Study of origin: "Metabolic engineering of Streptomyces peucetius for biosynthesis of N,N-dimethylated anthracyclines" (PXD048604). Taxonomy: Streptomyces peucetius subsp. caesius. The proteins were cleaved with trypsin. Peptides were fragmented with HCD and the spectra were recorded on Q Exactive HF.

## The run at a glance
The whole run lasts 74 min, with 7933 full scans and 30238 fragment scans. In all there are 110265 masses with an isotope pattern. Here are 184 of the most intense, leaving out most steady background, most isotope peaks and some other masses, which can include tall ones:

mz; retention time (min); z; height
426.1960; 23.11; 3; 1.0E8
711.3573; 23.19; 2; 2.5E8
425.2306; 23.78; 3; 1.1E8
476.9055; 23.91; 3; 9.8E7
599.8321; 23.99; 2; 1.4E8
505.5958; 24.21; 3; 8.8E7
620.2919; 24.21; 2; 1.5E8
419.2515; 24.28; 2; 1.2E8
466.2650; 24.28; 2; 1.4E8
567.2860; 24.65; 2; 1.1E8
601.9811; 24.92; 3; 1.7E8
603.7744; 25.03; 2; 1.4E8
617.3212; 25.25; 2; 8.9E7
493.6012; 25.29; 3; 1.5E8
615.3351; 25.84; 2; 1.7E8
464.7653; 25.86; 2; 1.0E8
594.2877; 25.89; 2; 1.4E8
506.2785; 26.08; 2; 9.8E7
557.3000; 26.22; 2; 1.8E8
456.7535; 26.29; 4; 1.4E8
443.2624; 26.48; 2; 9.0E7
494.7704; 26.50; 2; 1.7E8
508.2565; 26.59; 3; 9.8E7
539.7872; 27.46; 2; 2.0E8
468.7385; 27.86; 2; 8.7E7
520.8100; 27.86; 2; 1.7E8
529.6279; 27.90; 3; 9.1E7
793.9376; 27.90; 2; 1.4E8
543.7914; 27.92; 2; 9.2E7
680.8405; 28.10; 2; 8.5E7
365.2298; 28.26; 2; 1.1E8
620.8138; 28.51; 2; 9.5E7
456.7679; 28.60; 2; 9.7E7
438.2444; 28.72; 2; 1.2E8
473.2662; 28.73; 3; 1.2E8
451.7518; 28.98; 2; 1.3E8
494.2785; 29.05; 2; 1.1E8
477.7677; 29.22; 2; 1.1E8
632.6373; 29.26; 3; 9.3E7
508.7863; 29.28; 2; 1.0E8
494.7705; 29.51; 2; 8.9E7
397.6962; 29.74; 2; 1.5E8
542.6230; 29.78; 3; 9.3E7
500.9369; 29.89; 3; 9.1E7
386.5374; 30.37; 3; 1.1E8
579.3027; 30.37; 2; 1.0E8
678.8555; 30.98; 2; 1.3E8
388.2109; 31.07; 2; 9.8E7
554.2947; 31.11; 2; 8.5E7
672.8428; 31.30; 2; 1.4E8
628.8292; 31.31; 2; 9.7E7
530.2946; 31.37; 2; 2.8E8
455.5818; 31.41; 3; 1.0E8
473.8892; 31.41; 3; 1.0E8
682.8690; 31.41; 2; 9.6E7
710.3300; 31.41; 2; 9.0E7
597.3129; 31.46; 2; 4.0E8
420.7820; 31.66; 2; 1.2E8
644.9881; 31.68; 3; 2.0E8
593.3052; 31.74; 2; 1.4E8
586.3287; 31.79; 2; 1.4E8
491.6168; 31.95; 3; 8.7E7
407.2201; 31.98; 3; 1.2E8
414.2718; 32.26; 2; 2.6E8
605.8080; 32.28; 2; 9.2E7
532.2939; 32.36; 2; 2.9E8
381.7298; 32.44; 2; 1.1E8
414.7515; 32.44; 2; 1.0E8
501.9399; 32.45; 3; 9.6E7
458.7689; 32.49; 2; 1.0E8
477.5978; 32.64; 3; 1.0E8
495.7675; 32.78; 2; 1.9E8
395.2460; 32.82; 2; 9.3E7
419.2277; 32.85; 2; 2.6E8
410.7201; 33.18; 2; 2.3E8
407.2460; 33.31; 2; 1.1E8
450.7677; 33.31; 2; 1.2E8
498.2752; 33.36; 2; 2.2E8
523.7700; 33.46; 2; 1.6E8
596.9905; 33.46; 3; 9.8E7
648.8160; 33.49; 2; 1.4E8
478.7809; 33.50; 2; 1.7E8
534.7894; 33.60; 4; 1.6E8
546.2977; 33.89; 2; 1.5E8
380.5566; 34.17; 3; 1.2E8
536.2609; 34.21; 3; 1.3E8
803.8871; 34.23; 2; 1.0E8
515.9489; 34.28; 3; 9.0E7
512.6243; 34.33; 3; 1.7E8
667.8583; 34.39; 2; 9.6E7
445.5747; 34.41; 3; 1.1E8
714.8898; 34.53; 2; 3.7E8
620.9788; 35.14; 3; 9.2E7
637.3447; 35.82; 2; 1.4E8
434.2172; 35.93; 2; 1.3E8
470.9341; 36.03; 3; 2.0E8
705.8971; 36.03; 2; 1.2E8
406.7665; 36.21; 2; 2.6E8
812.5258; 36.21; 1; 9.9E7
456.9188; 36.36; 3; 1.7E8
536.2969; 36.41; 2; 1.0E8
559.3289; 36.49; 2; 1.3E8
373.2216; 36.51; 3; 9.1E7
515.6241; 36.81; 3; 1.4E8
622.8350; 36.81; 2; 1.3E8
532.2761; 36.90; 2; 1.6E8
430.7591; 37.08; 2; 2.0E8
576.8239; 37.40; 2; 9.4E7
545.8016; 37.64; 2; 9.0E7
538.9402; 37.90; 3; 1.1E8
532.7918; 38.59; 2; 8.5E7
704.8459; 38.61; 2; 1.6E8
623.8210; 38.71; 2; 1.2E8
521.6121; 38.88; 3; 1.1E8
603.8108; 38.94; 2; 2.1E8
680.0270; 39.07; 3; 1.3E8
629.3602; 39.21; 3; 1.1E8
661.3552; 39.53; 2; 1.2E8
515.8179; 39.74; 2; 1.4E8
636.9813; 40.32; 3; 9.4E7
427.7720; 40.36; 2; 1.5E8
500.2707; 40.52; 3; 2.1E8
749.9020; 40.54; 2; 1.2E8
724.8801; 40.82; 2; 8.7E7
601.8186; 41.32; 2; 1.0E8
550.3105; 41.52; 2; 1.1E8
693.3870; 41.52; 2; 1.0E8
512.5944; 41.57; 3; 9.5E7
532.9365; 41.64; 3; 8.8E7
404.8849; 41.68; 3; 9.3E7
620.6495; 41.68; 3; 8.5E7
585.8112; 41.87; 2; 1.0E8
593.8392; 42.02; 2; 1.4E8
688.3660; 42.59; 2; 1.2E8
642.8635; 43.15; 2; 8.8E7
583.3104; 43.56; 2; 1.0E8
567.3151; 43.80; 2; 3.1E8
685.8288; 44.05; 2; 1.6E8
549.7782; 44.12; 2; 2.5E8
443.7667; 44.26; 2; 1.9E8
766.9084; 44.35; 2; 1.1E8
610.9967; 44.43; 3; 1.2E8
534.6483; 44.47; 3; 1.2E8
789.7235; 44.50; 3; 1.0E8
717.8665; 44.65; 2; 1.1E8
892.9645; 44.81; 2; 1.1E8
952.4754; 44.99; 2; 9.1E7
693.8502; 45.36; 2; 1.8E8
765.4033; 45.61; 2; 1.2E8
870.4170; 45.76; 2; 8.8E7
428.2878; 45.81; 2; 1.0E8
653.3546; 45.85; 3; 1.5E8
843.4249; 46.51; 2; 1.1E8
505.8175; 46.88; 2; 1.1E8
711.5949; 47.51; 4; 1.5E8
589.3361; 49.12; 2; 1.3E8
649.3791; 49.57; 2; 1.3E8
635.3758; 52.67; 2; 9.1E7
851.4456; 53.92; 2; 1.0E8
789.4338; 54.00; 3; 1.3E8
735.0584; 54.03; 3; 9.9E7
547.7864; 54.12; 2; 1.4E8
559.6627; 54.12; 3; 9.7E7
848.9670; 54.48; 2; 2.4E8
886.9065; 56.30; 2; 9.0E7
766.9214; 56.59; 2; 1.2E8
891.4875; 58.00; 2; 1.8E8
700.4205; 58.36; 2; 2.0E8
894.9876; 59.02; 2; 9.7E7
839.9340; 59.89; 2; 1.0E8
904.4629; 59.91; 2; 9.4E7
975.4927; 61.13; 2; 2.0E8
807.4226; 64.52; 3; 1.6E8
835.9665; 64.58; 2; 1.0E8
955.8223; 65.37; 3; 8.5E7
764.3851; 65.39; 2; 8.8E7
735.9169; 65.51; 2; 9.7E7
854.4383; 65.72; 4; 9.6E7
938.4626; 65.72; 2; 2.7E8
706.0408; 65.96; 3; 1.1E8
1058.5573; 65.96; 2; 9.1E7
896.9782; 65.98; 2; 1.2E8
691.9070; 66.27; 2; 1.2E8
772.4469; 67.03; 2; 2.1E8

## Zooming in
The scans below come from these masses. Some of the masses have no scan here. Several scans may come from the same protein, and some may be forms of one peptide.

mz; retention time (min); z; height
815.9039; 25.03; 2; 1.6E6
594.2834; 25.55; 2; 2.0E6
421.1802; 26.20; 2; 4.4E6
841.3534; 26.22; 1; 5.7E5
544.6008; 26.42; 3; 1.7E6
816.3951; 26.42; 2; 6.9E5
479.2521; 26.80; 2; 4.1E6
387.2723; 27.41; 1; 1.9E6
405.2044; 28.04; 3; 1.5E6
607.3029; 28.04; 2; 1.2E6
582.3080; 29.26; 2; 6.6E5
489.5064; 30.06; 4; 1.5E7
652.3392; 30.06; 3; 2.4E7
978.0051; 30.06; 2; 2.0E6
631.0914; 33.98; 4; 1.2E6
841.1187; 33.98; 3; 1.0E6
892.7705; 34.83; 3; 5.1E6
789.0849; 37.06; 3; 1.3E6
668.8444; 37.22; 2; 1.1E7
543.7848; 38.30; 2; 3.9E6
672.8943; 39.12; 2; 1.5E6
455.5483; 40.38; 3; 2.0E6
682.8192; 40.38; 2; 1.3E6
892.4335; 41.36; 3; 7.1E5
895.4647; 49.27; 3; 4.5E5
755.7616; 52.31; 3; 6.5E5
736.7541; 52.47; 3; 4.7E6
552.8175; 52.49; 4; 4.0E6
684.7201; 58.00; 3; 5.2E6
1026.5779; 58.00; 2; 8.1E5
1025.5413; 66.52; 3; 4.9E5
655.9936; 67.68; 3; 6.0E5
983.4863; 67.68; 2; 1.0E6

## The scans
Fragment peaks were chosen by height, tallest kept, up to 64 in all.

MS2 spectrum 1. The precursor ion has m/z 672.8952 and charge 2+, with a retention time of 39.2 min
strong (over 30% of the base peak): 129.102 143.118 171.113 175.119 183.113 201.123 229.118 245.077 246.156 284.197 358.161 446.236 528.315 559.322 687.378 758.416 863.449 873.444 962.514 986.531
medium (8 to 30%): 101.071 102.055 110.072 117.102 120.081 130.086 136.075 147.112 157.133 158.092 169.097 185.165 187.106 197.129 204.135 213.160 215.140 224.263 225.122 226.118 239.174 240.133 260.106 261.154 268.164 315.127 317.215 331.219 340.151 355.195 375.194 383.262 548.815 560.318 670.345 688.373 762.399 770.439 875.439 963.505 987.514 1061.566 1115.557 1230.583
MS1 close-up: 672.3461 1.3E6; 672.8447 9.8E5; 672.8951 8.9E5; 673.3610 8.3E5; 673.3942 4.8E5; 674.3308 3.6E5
Interpretation: AVIVVTGTGTEIGK
Confidence in the match: 99%
Ion assignments: 147.112: y1; 204.135: y2; 317.215: y3; 762.399: y8; 863.449: y9; 962.514: y10; 1061.566: y11; 171.113: b2; 284.197: b3; 383.262: b4; 129.102: y1-H2O; 130.086: y1-NH3; 187.106: y2-NH3; 687.378: y7-H2O; 143.118: a2; 102.055: imm. E

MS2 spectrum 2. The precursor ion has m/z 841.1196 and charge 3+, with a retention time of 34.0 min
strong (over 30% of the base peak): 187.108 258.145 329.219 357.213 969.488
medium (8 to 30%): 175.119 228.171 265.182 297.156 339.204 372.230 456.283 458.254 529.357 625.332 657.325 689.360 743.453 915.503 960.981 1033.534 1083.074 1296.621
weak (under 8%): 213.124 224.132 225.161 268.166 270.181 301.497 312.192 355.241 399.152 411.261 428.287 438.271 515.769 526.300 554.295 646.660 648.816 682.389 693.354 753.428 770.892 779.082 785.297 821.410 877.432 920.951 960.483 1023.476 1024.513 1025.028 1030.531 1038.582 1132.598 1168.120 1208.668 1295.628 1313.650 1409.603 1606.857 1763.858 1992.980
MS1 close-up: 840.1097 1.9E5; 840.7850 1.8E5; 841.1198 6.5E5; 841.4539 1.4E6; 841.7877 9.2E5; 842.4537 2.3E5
Interpretation: SVAVVKPAQTGVAPGEDGDVDVVRR
Confidence in the match: 99%
Ion assignments: 175.119: y1; 529.357: y4; 265.182: y4++; 743.453: y6; 372.230: y6++; 915.503: y8; 458.254: y8++; 1030.531: y9; 515.769: y9++; 1313.650: y12; 657.325: y12++; 770.892: y15++; 821.410: y16++; 920.951: y18++; 969.488: y19++; 1033.534: y20++; 1083.074: y21++; 1132.598: y22++; 1168.120: y23++; 779.082: y23+++; 187.108: b2; 258.145: b3; 357.213: b4; 456.283: b5; 1038.582: b11; 1606.857: b17; 1992.980: b21; 1295.628: y12-H2O; 1296.621: y12-NH3; 648.816: y12-NH3++; 960.483: y19-H2O++; 960.981: y19-NH3++; 1025.028: y20-NH3++; 339.204: b4-H2O; 438.271: b5-H2O; 329.219: a4; 428.287: a5; 228.171: internal-VK; 268.166: internal-VAP; 270.181: internal-VAV; 297.156: internal-PAQ; 399.152: internal-PGED; 554.295: internal-PAQTGV

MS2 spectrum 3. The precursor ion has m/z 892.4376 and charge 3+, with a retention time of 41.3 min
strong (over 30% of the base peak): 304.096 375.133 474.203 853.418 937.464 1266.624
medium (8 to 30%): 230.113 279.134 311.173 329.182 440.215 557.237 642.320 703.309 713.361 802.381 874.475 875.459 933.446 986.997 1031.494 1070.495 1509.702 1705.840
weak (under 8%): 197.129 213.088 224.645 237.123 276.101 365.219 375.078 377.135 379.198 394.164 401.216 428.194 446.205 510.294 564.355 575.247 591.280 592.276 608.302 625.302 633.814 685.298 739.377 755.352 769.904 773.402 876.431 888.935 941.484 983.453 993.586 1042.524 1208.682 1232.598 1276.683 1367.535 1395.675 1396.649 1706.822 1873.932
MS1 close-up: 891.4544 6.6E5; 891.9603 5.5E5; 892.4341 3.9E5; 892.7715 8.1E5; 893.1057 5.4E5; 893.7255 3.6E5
Interpretation: [Carbamidomethyl]-MDAVTQVPAPVNEPVHGYAPGSPER
Confidence in the match: 70%
Runners-up: something unlisted (30%)
Ion assignments: 401.216: y3; 642.320: y6; 713.361: y7; 876.431: y8; 933.446: y9; 1070.495: y10; 1266.624: y12; 633.814: y12++; 1395.675: y13; 1509.702: y14; 755.352: y14++; 1705.840: y16; 853.418: y16++; 888.935: y17++; 1873.932: y18; 937.464: y18++; 986.997: y19++; 304.096: b2; 375.133: b3; 474.203: b4; 575.247: b5; 703.309: b6; 802.381: b7; 625.302: y6-NH3; 1042.524: y20-NH3++; 557.237: b5-H2O; 685.298: b6-H2O; 276.101: a2; 446.205: a4; 197.129: internal-VP; 230.113: internal-TQ; 311.173: internal-PVN; 329.182: internal-VTQ; 365.219: internal-VPAP; 440.215: internal-PVNE; 608.302: internal-PAPVNE

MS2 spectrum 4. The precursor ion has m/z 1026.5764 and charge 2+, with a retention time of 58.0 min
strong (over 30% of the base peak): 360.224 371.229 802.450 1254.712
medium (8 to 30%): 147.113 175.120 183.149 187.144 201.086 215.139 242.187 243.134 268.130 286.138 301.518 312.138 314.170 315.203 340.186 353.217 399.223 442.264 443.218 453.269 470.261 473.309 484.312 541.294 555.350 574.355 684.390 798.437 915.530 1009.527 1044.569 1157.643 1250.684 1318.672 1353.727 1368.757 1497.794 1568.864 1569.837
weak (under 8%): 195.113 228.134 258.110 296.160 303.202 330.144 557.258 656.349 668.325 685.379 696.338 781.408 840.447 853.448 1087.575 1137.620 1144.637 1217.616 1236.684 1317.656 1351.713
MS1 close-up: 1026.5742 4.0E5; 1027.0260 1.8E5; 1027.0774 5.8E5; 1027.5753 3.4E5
Interpretation: LKELAENPIELPMTIGGVK
Confidence in the match: 99%
Ion assignments: 147.113: y1; 303.202: y3; 360.224: y4; 473.309: y5; 574.355: y6; 802.450: y8; 915.530: y9; 1044.569: y10; 1254.712: y12; 1368.757: y13; 1497.794: y14; 242.187: b2; 371.229: b3; 484.312: b4; 555.350: b5; 684.390: b6; 798.437: b7; 1137.620: b10; 1250.684: b11; 1351.713: y13-NH3; 353.217: b3-H2O; 781.408: b7-NH3; 187.144: internal-TI-CO; 201.086: internal-AE; 215.139: internal-TI; 228.134: internal-IGG; 243.134: internal-EL; 296.160: internal-ELA-H2O; 314.170: internal-ELA; 340.186: internal-PIE; 442.264: internal-KELA; 453.269: internal-PIEL
Likely co-fragmented peptide: GEAAEEITEIAVAVEPEPAK [z=2] - 258.110: b3; 315.203: y3; 541.294: y5; 840.447: y8; 1353.727: y13

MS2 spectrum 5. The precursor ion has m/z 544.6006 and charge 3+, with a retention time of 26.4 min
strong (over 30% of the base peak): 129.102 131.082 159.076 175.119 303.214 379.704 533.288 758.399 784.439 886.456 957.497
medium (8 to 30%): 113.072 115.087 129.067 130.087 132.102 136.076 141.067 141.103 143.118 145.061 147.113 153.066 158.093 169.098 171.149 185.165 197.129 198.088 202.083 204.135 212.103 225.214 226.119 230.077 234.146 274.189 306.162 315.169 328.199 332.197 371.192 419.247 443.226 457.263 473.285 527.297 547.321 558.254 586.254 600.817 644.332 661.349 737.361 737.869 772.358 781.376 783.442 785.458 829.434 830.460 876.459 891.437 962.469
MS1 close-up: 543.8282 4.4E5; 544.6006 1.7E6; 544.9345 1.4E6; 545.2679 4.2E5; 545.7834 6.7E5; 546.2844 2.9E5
Interpretation: ASGTN[Deamidated]DKAGAPQNLMR
Confidence in the match: 95%
Ion assignments: 175.119: y1; 306.162: y2; 419.247: y3; 533.288: y4; 661.349: y5; 758.399: y6; 379.704: y6++; 829.434: y7; 886.456: y8; 957.497: y9; 600.817: y11++; 737.361: y14++; 159.076: b2; 158.093: y1-NH3; 371.192: y6-NH3++; 772.358: y15-NH3++; 141.067: b2-H2O; 198.088: b3-H2O; 131.082: a2; 129.067: internal-AG; 141.103: internal-AP-CO; 145.061: internal-SG; 169.098: internal-AP; 226.119: internal-PQ; 315.169: internal-DKA; 328.199: internal-KAGA; 737.869: y14++ M+1

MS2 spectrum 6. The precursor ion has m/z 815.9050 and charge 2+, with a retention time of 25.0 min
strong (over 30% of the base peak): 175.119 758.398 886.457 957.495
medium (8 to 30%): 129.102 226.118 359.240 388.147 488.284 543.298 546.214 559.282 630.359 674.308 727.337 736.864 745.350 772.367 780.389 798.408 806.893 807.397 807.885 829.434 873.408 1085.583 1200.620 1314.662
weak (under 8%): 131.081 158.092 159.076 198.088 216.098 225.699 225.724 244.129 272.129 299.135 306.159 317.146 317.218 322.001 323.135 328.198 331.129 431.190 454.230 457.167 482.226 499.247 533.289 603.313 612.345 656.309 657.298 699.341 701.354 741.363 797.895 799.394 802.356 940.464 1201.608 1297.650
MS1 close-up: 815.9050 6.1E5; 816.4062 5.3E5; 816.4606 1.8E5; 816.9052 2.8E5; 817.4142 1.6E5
Relative to scan 5, this peptide measures about 0.98 Da lighter. The peaks in common include that scan's b2, y1, y2, y4, y6, y7, y8 and y9. Moved by the same mass, divided by the ion's charge: that scan's y14++ to 736.864.
Interpretation: ASGTNDKAGAPQNLMR
Confidence in the match: 99%
Ion assignments: 175.119: y1; 306.159: y2; 533.289: y4; 758.398: y6; 829.434: y7; 886.457: y8; 957.495: y9; 1085.583: y10; 543.298: y10++; 1200.620: y11; 1314.662: y12; 736.864: y14++; 780.389: y15++; 159.076: b2; 216.098: b3; 317.146: b4; 431.190: b5; 546.214: b6; 674.308: b7; 745.350: b8; 873.408: b10; 158.092: y1-NH3; 741.363: y6-NH3; 940.464: y9-NH3; 1297.650: y12-NH3; 699.341: y13-H2O++; 198.088: b3-H2O; 299.135: b4-H2O; 656.309: b7-H2O; 727.337: b8-H2O; 131.081: a2; 806.893: p-H2O++; 807.397: p-NH3++; 226.118: internal-PQ; 244.129: internal-DK; 328.198: internal-KAGA; 388.147: internal-GTND

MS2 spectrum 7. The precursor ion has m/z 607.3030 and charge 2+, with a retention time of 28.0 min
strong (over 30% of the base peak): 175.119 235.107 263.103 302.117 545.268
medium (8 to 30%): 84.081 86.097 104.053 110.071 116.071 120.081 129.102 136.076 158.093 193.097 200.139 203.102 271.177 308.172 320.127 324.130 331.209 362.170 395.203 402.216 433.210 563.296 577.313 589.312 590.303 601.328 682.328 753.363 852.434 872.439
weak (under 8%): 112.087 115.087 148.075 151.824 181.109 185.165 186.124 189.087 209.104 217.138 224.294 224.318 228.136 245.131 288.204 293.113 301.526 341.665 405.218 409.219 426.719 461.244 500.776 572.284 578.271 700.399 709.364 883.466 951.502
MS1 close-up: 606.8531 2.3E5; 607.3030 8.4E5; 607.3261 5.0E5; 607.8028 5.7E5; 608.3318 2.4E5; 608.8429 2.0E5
Interpretation: DFVVAHPSADR
Confidence in the match: 99%
Ion assignments: 175.119: y1; 545.268: y5; 682.328: y6; 341.665: y6++; 753.363: y7; 852.434: y8; 426.719: y8++; 951.502: y9; 263.103: b2; 362.170: b3; 461.244: b4; 158.093: y1-NH3; 235.107: a2; 181.109: internal-AH-CO; 209.104: internal-AH; 308.172: internal-VAH; 110.071: imm. H; 112.087: imm. R-NH3; 120.081: imm. F

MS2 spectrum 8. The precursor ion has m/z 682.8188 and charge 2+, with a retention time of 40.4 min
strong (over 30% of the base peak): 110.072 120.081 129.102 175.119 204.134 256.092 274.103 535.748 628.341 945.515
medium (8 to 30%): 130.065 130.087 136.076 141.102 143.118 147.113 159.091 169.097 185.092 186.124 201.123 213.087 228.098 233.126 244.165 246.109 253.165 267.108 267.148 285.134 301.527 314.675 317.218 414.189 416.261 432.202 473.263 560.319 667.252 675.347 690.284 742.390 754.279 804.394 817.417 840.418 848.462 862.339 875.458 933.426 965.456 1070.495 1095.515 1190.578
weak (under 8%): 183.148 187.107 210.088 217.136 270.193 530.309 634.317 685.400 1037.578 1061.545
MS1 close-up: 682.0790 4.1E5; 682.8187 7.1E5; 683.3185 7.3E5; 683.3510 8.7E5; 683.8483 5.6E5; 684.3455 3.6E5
Interpretation: FFHEEDGWIGK
Confidence in the match: 99%
Ion assignments: 147.113: y1; 204.134: y2; 317.218: y3; 560.319: y5; 675.347: y6; 804.394: y7; 933.426: y8; 1070.495: y9; 535.748: y9++; 432.202: b3; 690.284: b5; 862.339: b7; 129.102: y1-H2O; 130.087: y1-NH3; 186.124: y2-H2O; 187.107: y2-NH3; 414.189: b3-H2O; 267.148: a2; 267.108: internal-HE; 285.134: internal-FH; 110.072: imm. H; 120.081: imm. F; 159.091: imm. W

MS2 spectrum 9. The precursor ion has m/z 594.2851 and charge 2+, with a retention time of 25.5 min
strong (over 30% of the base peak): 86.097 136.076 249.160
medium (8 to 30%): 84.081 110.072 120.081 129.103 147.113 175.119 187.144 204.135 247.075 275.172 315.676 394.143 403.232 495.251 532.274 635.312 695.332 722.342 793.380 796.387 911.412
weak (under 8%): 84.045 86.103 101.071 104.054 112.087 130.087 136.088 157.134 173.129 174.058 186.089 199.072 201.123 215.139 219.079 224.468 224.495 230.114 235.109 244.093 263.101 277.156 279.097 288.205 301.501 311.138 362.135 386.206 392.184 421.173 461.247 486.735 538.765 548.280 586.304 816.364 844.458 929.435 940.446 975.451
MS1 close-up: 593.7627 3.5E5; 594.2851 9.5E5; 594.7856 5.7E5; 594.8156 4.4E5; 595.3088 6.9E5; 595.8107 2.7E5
Interpretation: LYDTYEQAGK
Confidence in the match: 99%
Ion assignments: 147.113: y1; 204.135: y2; 275.172: y3; 403.232: y4; 532.274: y5; 695.332: y6; 796.387: y7; 911.412: y8; 277.156: b2; 392.184: b3; 129.103: y1-H2O; 130.087: y1-NH3; 386.206: y4-NH3; 249.160: a2; 279.097: internal-YD; 421.173: internal-YEQ; 84.045: imm. E-H2O; 84.081: imm. K-NH3; 86.097: imm. L/I; 101.071: imm. Q; 136.076: imm. Y

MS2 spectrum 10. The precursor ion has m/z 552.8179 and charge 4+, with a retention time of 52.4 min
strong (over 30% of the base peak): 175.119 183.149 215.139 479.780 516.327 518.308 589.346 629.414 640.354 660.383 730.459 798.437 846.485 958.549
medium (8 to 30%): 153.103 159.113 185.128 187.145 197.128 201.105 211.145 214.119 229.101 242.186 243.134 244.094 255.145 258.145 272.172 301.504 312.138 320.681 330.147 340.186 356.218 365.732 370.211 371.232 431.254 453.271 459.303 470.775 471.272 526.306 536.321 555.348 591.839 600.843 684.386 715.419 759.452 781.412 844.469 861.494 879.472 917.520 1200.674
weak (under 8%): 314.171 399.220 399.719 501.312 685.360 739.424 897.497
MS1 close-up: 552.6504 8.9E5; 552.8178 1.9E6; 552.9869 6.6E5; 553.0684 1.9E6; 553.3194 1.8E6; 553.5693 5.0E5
Compared with scan 4, this peptide measures about 156.10 Da heavier. The peaks in common include scan 4's b2, b3, b5, b6 and b7. Moved by the same mass: scan 4's y3 to 459.303 (y4 here), y4 to 516.327 (y5 here), y5 to 629.414 (y6 here), y6 to 730.459 (y7 here), y8 to 958.549 (y9 here).
Interpretation: LKELAENPIELPMTIGGVKR
Confidence in the match: 99%
Ion assignments: 175.119: y1; 459.303: y4; 516.327: y5; 629.414: y6; 730.459: y7; 365.732: y7++; 861.494: y8; 431.254: y8++; 958.549: y9; 479.780: y9++; 536.321: y10++; 1200.674: y11; 600.843: y11++; 242.186: b2; 371.232: b3; 555.348: b5; 684.386: b6; 798.437: b7; 399.719: b7++; 844.469: y8-NH3; 470.775: y9-H2O++; 471.272: y9-NH3++; 591.839: y11-H2O++; 781.412: b7-NH3; 183.149: internal-PI-CO; 185.128: internal-LA; 187.145: internal-TI-CO; 197.128: internal-TI-H2O; 201.105: internal-PM-CO; 211.145: internal-PI; 214.119: internal-GGV; 215.139: internal-TI; 229.101: internal-PM; 243.134: internal-EL; 244.094: internal-EN; 258.145: internal-KE; 312.138: internal-PMT-H2O; 314.171: internal-ELA; 330.147: internal-PMT; 340.186: internal-PIE; 356.218: internal-IEL; 453.271: internal-PIEL

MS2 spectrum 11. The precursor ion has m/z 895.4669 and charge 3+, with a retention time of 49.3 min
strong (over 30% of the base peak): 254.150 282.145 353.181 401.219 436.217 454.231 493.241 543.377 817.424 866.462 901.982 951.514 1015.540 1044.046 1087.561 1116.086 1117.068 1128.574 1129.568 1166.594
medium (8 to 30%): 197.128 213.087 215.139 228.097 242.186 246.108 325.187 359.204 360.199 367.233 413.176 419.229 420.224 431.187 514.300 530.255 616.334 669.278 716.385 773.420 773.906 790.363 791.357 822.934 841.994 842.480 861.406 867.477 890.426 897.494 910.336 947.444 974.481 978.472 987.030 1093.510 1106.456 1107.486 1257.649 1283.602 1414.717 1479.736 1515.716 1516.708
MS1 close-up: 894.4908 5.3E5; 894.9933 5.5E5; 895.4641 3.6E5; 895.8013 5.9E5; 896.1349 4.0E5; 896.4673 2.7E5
Interpretation: [Gln->pyro-Glu]-QAVATGSGGAVASVNPYASQAGVDVLRR
Confidence in the match: 99%
Ion assignments: 543.377: y4; 716.385: y13++; 773.420: y14++; 822.934: y15++; 866.462: y16++; 901.982: y17++; 951.514: y18++; 987.030: y19++; 1015.540: y20++; 1044.046: y21++; 1087.561: y22++; 1116.086: y23++; 1166.594: y24++; 282.145: b3; 353.181: b4; 454.231: b5; 1414.717: y13-NH3; 436.217: b5-H2O; 493.241: b6-H2O; 254.150: a3; 325.187: a4; 228.097: internal-TGS-H2O; 246.108: internal-TGS

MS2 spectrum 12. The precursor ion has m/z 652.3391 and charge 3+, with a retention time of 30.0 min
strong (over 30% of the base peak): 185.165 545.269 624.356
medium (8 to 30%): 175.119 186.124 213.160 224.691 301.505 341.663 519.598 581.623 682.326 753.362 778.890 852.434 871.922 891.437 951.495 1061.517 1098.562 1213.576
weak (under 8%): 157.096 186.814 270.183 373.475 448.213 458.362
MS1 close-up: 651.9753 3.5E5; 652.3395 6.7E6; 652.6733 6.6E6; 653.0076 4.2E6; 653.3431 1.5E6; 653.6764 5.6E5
Against scan 7, the neutral mass is about 741.40 Da heavier. Recurring here: scan 7's y1, y5, y6, y6++, y7, y8 and y9.
Interpretation: IVGETGGKDFVVAHPSADR
Confidence in the match: 99%
Ion assignments: 175.119: y1; 448.213: y4; 545.269: y5; 682.326: y6; 341.663: y6++; 753.362: y7; 852.434: y8; 951.495: y9; 1098.562: y10; 1213.576: y11; 778.890: y15++; 871.922: y17++; 213.160: b2; 270.183: b3; 185.165: a2; 157.096: internal-VG; 186.124: internal-GK

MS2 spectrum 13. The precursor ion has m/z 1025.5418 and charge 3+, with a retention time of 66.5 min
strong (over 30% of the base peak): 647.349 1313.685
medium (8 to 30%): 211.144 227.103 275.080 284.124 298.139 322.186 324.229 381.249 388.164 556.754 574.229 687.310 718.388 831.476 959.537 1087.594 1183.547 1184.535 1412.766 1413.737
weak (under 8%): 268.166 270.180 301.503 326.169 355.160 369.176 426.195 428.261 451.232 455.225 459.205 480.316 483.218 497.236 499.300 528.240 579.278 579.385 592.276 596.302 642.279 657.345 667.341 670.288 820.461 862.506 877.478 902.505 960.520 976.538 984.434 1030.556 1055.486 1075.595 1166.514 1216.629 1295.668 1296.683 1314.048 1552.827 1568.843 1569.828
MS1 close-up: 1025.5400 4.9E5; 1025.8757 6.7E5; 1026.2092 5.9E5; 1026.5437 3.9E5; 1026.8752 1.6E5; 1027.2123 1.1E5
Interpretation: C[Carbamidomethyl]NLADLPEAAGAPLLGVVPEGAGALAPVEFR
Confidence in the match: 99%
Ion assignments: 322.186: y2; 451.232: y3; 647.349: y5; 718.388: y6; 831.476: y7; 902.505: y8; 959.537: y9; 1030.556: y10; 1087.594: y11; 1216.629: y12; 1313.685: y13; 657.345: y13++; 1412.766: y14; 1568.843: y16; 275.080: b2; 388.164: b3; 459.205: b4; 574.229: b5; 687.310: b6; 984.434: b9; 1055.486: b10; 1183.547: b12; 1295.668: y13-H2O; 1296.683: y13-NH3; 670.288: b6-NH3; 1166.514: b12-NH3; 211.144: internal-LP; 227.103: internal-PE; 268.166: internal-APV; 270.180: internal-LGV; 284.124: internal-PEG; 298.139: internal-PEA; 324.229: internal-PLL; 326.169: internal-DLP; 355.160: internal-PEGA; 369.176: internal-PEAA; 381.249: internal-PLLG; 426.195: internal-PEAAG; 480.316: internal-PLLGV; 483.218: internal-PEGAGA; 497.236: internal-PEAAGA; 579.385: internal-PLLGVV

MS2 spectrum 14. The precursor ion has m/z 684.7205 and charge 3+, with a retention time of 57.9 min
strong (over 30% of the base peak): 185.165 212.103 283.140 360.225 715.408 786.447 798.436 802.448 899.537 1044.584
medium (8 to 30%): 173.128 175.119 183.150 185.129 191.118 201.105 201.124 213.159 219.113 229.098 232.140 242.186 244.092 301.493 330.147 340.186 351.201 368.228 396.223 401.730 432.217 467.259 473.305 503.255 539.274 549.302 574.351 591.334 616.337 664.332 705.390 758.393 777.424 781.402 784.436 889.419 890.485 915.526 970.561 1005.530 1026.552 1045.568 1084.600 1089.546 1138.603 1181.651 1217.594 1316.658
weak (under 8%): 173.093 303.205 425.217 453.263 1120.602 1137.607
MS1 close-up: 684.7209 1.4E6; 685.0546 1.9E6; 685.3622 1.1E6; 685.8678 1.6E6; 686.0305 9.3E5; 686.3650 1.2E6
The same neutral mass as scan 4, in a different charge state and at about the same time. Shared peaks include scan 4's b10, y3, y4, y5, y6, y8, y9 and y10.
Interpretation: LKELAENPIELPMTIGGVK
Confidence in the match: 99%
Ion assignments: 303.205: y3; 360.225: y4; 473.305: y5; 574.351: y6; 705.390: y7; 802.448: y8; 401.730: y8++; 915.526: y9; 1044.584: y10; 242.186: b2; 798.436: b7; 1137.607: b10; 784.436: y8-H2O; 1026.552: y10-H2O; 781.402: b7-NH3; 1120.602: b10-NH3; 330.147: internal-PMT; 340.186: internal-PIE; 1138.603: b10 M+1
Likely co-fragmented peptide: GMPNAIAVLAAADR [z=2] - 175.119: y1; 432.217: y4; 503.255: y5; 616.337: y6; 715.408: y7; 786.447: y8; 970.561: y10

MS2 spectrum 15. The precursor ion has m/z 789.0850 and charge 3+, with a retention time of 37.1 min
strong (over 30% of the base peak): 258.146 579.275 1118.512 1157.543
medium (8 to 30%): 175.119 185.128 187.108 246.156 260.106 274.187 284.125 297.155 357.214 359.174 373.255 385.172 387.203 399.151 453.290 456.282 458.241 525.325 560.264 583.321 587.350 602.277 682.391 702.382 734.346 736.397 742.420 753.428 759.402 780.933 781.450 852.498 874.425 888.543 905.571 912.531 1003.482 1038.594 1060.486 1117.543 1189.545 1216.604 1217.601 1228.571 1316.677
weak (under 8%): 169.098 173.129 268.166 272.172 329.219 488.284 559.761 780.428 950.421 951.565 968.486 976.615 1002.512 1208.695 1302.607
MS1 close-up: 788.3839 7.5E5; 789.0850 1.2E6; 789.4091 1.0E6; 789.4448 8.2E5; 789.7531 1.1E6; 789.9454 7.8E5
Compared with scan 2, the neutral mass is about 156.10 Da lighter. Recurring here: that scan's b2, b3, b4, b5, b11 and y1. Moved by the same mass: scan 2's y4 to 373.255 (y3 here), y6 to 587.350 (y5 here), y8 to 759.402 (y7 here), y9 to 874.425 (y8 here), y12 to 1157.543 (y11 here).
Interpretation: SVAVVKPAQTGVAPGEDGDVDVVR
Confidence in the match: 99%
Ion assignments: 175.119: y1; 274.187: y2; 373.255: y3; 488.284: y4; 587.350: y5; 702.382: y6; 759.402: y7; 874.425: y8; 1003.482: y9; 1060.486: y10; 1157.543: y11; 579.275: y11++; 1228.571: y12; 187.108: b2; 258.146: b3; 357.214: b4; 456.282: b5; 1038.594: b11; 1208.695: b13; 169.098: b2-H2O; 329.219: a4; 268.166: internal-VAP; 284.125: internal-PGE; 297.155: internal-PAQ; 399.151: internal-PGED

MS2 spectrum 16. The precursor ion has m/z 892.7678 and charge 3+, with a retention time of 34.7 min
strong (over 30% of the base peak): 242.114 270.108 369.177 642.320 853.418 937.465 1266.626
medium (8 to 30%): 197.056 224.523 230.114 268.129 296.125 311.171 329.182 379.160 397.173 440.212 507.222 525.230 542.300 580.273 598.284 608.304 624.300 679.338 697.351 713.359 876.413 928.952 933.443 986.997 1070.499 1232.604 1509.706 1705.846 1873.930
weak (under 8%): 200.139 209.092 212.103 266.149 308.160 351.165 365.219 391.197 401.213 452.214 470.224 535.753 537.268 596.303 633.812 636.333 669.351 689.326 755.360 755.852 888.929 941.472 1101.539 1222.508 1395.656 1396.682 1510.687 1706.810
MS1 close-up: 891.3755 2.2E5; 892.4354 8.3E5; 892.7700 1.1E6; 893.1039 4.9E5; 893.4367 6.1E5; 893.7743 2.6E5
Interpretation: [Acetyl]-M[Oxidation]DAVTQVPAPVNEPVHGYAPGSPER
Confidence in the match: 99%
Ion assignments: 401.213: y3; 642.320: y6; 713.359: y7; 876.413: y8; 933.443: y9; 1070.499: y10; 535.753: y10++; 1266.626: y12; 633.812: y12++; 1395.656: y13; 1509.706: y14; 755.360: y14++; 1705.846: y16; 853.418: y16++; 888.929: y17++; 1873.930: y18; 937.465: y18++; 986.997: y19++; 1101.539: y21++; 624.300: y6-H2O; 689.326: y13-H2O++; 928.952: y18-NH3++; 212.103: internal-TQ-H2O; 230.114: internal-TQ; 242.114: internal-PGS; 266.149: internal-PAP; 311.171: internal-PVN; 329.182: internal-VTQ; 365.219: internal-VPAP; 440.212: internal-PVNE; 537.268: internal-PVNEP; 608.304: internal-PAPVNE; 636.333: internal-PVNEPV

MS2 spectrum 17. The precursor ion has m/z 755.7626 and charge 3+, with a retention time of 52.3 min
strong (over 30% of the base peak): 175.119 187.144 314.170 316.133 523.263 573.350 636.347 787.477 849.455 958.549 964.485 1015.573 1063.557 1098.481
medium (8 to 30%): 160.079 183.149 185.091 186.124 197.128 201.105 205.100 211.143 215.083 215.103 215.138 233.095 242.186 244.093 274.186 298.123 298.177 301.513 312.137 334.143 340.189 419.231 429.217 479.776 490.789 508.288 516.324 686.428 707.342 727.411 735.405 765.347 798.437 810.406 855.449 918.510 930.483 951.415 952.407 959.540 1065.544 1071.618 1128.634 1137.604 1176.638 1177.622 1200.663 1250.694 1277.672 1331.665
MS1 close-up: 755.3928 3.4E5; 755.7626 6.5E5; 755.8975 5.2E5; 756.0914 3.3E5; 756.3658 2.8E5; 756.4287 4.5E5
Against scan 10, this peptide measures about 57.02 Da heavier. The peaks in common include scan 10's b2, b7 and y1. Shifted by that mass: scan 10's y4 to 516.324, y5 to 573.350, y6 to 686.428, y7 to 787.477, y8 to 918.510.
Interpretation: LKELAENPIELPMTIGGVK[Carbamidomethyl]R
Confidence in the match: 70%
Runners-up: something unlisted (30%)
Ion assignments: 175.119: y1; 516.324: y4; 573.350: y5; 686.428: y6; 787.477: y7; 918.510: y8; 1015.573: y9; 508.288: y9++; 242.186: b2; 798.437: b7; 1137.604: b10; 1250.694: b11; 314.170: internal-ELA

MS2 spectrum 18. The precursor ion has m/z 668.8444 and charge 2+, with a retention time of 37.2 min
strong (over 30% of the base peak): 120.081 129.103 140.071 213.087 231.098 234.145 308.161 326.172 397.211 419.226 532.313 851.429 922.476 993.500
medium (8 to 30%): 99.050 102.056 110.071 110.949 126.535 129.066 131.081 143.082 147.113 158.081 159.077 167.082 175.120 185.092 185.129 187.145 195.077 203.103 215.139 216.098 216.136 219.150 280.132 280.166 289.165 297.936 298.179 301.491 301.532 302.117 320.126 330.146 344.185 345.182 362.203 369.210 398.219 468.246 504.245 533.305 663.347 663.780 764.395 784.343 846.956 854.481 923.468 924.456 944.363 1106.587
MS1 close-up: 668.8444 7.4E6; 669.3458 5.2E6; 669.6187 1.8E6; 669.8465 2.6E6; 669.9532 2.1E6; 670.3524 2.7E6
Interpretation: ETLAASTMLGQSK
Confidence in the match: 99%
Ion assignments: 147.113: y1; 234.145: y2; 362.203: y3; 419.226: y4; 532.313: y5; 663.347: y6; 764.395: y7; 851.429: y8; 922.476: y9; 993.500: y10; 1106.587: y11; 231.098: b2; 344.185: b3; 129.103: y1-H2O; 216.136: y2-H2O; 345.182: y3-NH3; 213.087: b2-H2O; 326.172: b3-H2O; 397.211: b4-H2O; 468.246: b5-H2O; 102.056: a1; 203.103: a2; 131.081: internal-AS-CO; 143.082: internal-AA; 159.077: internal-AS; 185.129: internal-LA; 187.145: internal-TL-CO; 215.139: internal-TL; 216.098: internal-QS; 302.117: internal-STM-H2O; 320.126: internal-STM

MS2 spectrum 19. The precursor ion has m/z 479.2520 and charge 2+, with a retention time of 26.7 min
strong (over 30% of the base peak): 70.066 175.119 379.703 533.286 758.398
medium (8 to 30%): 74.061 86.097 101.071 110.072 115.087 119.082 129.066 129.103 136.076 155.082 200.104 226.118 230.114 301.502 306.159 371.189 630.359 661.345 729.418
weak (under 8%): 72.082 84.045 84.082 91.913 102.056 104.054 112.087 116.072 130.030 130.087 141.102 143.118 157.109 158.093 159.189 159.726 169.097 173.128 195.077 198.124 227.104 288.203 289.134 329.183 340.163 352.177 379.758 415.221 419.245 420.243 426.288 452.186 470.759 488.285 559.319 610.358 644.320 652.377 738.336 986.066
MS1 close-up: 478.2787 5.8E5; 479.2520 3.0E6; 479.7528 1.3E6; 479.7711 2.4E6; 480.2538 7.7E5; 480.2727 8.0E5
Relative to scan 6, the neutral mass is about 673.31 Da lighter. Shared peaks include scan 6's y1, y2, y4 and y6. Moved by the same mass: scan 6's b10 to 200.104 (b3 here).
Interpretation: AGAPQNLMR
Confidence in the match: 99%
Ion assignments: 175.119: y1; 306.159: y2; 419.245: y3; 533.286: y4; 661.345: y5; 758.398: y6; 379.703: y6++; 415.221: y7++; 129.066: b2; 200.104: b3; 157.109: y1-H2O; 158.093: y1-NH3; 289.134: y2-NH3; 644.320: y5-NH3; 371.189: y6-NH3++; 101.071: a2; 141.102: internal-AP-CO; 169.097: internal-AP; 198.124: internal-PQ-CO; 226.118: internal-PQ; 340.163: internal-PQN; 70.066: imm. P; 84.045: imm. Q-NH3; 86.097: imm. L/I; 104.054: imm. M; 112.087: imm. R-NH3
Likely co-fragmented peptide: TQVAALAER [z=2] - 230.114: b2; 329.183: b3; 488.285: y4; 559.319: y5; 630.359: y6

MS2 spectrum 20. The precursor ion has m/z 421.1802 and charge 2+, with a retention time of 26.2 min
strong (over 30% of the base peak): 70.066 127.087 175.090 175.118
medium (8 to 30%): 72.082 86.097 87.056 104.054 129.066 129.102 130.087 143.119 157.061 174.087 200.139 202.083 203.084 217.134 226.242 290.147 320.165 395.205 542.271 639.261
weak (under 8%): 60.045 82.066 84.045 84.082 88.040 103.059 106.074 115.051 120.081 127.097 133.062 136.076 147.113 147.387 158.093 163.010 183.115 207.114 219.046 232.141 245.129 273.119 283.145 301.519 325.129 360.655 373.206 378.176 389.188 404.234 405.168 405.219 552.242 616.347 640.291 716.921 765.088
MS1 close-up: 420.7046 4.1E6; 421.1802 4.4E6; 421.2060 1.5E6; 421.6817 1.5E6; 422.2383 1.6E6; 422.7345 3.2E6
Interpretation: AMSFDDR
Confidence in the match: 99%
Ion assignments: 175.118: y1; 290.147: y2; 405.168: y3; 552.242: y4; 639.261: y5; 203.084: b2; 158.093: y1-NH3; 273.119: y2-NH3; 175.090: a2; 60.045: imm. S; 88.040: imm. D; 104.054: imm. M; 120.081: imm. F

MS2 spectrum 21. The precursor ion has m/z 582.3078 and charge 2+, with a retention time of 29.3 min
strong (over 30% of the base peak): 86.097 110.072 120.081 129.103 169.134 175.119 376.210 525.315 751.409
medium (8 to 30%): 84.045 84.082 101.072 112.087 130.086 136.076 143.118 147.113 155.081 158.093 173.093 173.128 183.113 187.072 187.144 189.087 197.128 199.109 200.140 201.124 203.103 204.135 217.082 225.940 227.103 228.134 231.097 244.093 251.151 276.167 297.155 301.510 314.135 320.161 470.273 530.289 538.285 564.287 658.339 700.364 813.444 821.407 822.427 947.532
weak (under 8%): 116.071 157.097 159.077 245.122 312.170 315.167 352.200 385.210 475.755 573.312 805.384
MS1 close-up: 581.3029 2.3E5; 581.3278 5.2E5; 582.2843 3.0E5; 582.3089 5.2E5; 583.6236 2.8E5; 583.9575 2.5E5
Interpretation: SEPVPEPVPGR
Confidence in the match: 65%
Runners-up: something unlisted (35%)
Ion assignments: 175.119: y1; 525.315: y5; 751.409: y7; 376.210: y7++; 947.532: y9; 217.082: b2; 314.135: b3; 158.093: y1-NH3; 312.170: y3-NH3; 189.087: a2; 84.045: imm. E-H2O; 112.087: imm. R-NH3

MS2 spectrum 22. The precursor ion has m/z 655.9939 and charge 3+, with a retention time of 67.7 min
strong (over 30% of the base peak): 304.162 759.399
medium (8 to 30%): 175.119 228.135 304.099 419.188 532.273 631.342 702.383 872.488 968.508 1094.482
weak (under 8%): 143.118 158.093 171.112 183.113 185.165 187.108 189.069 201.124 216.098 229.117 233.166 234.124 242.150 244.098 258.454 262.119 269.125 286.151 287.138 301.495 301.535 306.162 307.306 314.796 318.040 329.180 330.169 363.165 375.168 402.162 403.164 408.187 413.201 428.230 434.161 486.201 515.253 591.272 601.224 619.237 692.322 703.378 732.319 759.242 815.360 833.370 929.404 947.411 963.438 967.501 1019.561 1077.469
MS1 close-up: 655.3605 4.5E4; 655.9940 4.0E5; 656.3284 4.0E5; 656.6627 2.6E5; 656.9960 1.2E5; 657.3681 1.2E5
Interpretation: MGDVTDLTNFIGAVIDER
Confidence in the match: 99%
Ion assignments: 175.119: y1; 304.162: y2; 419.188: y3; 532.273: y4; 631.342: y5; 702.383: y6; 759.399: y7; 872.488: y8; 1019.561: y9; 189.069: b2; 304.099: b3; 403.164: b4; 619.237: b6; 732.319: b7; 833.370: b8; 947.411: b9; 1094.482: b10; 158.093: y1-NH3; 286.151: y2-H2O; 287.138: y2-NH3; 402.162: y3-NH3; 515.253: y4-NH3; 428.230: y8-NH3++; 486.201: b5-H2O; 601.224: b6-H2O; 815.360: b8-H2O; 929.404: b9-H2O; 1077.469: b10-NH3; 375.168: a4; 143.118: internal-IG-CO; 171.112: internal-IG; 183.113: internal-VT-H2O; 201.124: internal-VT; 216.098: internal-TN; 228.135: internal-GAV; 229.117: internal-DL; 234.124: internal-NF-CO; 242.150: internal-IGA; 262.119: internal-NF; 329.180: internal-LTN; 330.169: internal-TDL; 363.165: internal-TNF

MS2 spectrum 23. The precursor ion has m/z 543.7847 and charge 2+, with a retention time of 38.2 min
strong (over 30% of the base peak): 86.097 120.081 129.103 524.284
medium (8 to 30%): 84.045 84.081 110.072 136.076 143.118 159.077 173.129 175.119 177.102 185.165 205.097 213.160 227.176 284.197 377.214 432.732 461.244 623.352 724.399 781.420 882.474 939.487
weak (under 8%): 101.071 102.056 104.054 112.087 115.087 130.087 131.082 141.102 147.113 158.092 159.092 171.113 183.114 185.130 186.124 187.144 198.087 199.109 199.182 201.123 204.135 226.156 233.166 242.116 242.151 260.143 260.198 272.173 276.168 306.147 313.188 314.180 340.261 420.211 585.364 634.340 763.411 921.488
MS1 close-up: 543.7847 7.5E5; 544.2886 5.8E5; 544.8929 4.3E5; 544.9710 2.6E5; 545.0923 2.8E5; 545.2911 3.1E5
Interpretation: FGTGTVFTTR
Confidence in the match: 99%
Ion assignments: 175.119: y1; 276.168: y2; 377.214: y3; 524.284: y4; 623.352: y5; 724.399: y6; 781.420: y7; 882.474: y8; 939.487: y9; 205.097: b2; 306.147: b3; 158.092: y1-NH3; 763.411: y7-H2O; 432.732: y8-H2O++; 921.488: y9-H2O; 461.244: y9-H2O++; 177.102: a2; 131.082: internal-GT-CO; 159.077: internal-GT; 173.129: internal-TV-CO; 183.114: internal-TV-H2O; 201.123: internal-TV; 112.087: imm. R-NH3; 120.081: imm. F

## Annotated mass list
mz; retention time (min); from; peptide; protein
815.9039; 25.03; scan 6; ASGTNDKAGAPQNLMR; pruA
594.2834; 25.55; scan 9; LYDTYEQAGK; -
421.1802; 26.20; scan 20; AMSFDDR; pruA
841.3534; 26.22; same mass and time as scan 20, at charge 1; AMSFDDR; pruA
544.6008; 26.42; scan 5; ASGTN[Deamidated]DKAGAPQNLMR; pruA
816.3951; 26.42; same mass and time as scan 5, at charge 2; ASGTN[Deamidated]DKAGAPQNLMR; pruA
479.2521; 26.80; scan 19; AGAPQNLMR; pruA
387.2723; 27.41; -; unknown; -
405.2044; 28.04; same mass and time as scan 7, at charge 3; DFVVAHPSADR; pruA
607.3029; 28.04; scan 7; DFVVAHPSADR; pruA
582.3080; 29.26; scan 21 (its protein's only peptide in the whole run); SEPVPEPVPGR (uncertain); Chorismate-binding protein (A0ABY6I561), if the peptide is right (rests on one peptide)
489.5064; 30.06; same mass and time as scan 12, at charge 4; IVGETGGKDFVVAHPSADR; pruA
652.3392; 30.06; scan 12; IVGETGGKDFVVAHPSADR; pruA
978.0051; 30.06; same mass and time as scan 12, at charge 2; IVGETGGKDFVVAHPSADR; pruA
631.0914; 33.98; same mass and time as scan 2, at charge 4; SVAVVKPAQTGVAPGEDGDVDVVRR; bioD
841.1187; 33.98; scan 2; SVAVVKPAQTGVAPGEDGDVDVVRR; bioD
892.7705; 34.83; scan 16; [Acetyl]-M[Oxidation]DAVTQVPAPVNEPVHGYAPGSPER; pruA
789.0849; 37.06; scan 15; SVAVVKPAQTGVAPGEDGDVDVVR; bioD
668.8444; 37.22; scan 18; ETLAASTMLGQSK; pruA
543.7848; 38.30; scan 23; FGTGTVFTTR; -
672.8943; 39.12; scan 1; AVIVVTGTGTEIGK; bioD
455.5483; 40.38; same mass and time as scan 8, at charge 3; FFHEEDGWIGK; -
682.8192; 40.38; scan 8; FFHEEDGWIGK; -
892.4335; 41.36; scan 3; [Carbamidomethyl]-MDAVTQVPAPVNEPVHGYAPGSPER (uncertain); pruA, if the peptide is right
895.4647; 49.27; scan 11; [Gln->pyro-Glu]-QAVATGSGGAVASVNPYASQAGVDVLRR; -
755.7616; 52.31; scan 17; LKELAENPIELPMTIGGVK[Carbamidomethyl]R (uncertain); pruA, if the peptide is right
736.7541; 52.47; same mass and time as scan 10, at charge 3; LKELAENPIELPMTIGGVKR; pruA
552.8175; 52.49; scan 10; LKELAENPIELPMTIGGVKR; pruA
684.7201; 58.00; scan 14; LKELAENPIELPMTIGGVK; pruA
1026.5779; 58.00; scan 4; LKELAENPIELPMTIGGVK; pruA
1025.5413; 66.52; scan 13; C[Carbamidomethyl]NLADLPEAAGAPLLGVVPEGAGALAPVEFR; bioD
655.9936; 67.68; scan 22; MGDVTDLTNFIGAVIDER; pruA
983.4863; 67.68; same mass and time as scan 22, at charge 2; MGDVTDLTNFIGAVIDER; pruA

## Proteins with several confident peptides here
- Scans 1, 2, 13 and 15: 4 peptides of ATP-dependent dethiobiotin synthetase BioD (bioD, A0ABY6I3I5). These scans cover residues 2-15, 32-56 and 182-212 of its 237 residues.
- Scans 4, 5, 6, 7, 10, 12, 14, 16, 18, 19, 20 and 22: 10 peptides of L-glutamate gamma-semialdehyde dehydrogenase (pruA, A0ABY6IC57). These scans cover residues 1-25, 32-51, 97-103, 120-132, 291-309, 358-375 and 505-520 of its 543 residues. Scans 3 and 17 may belong here too.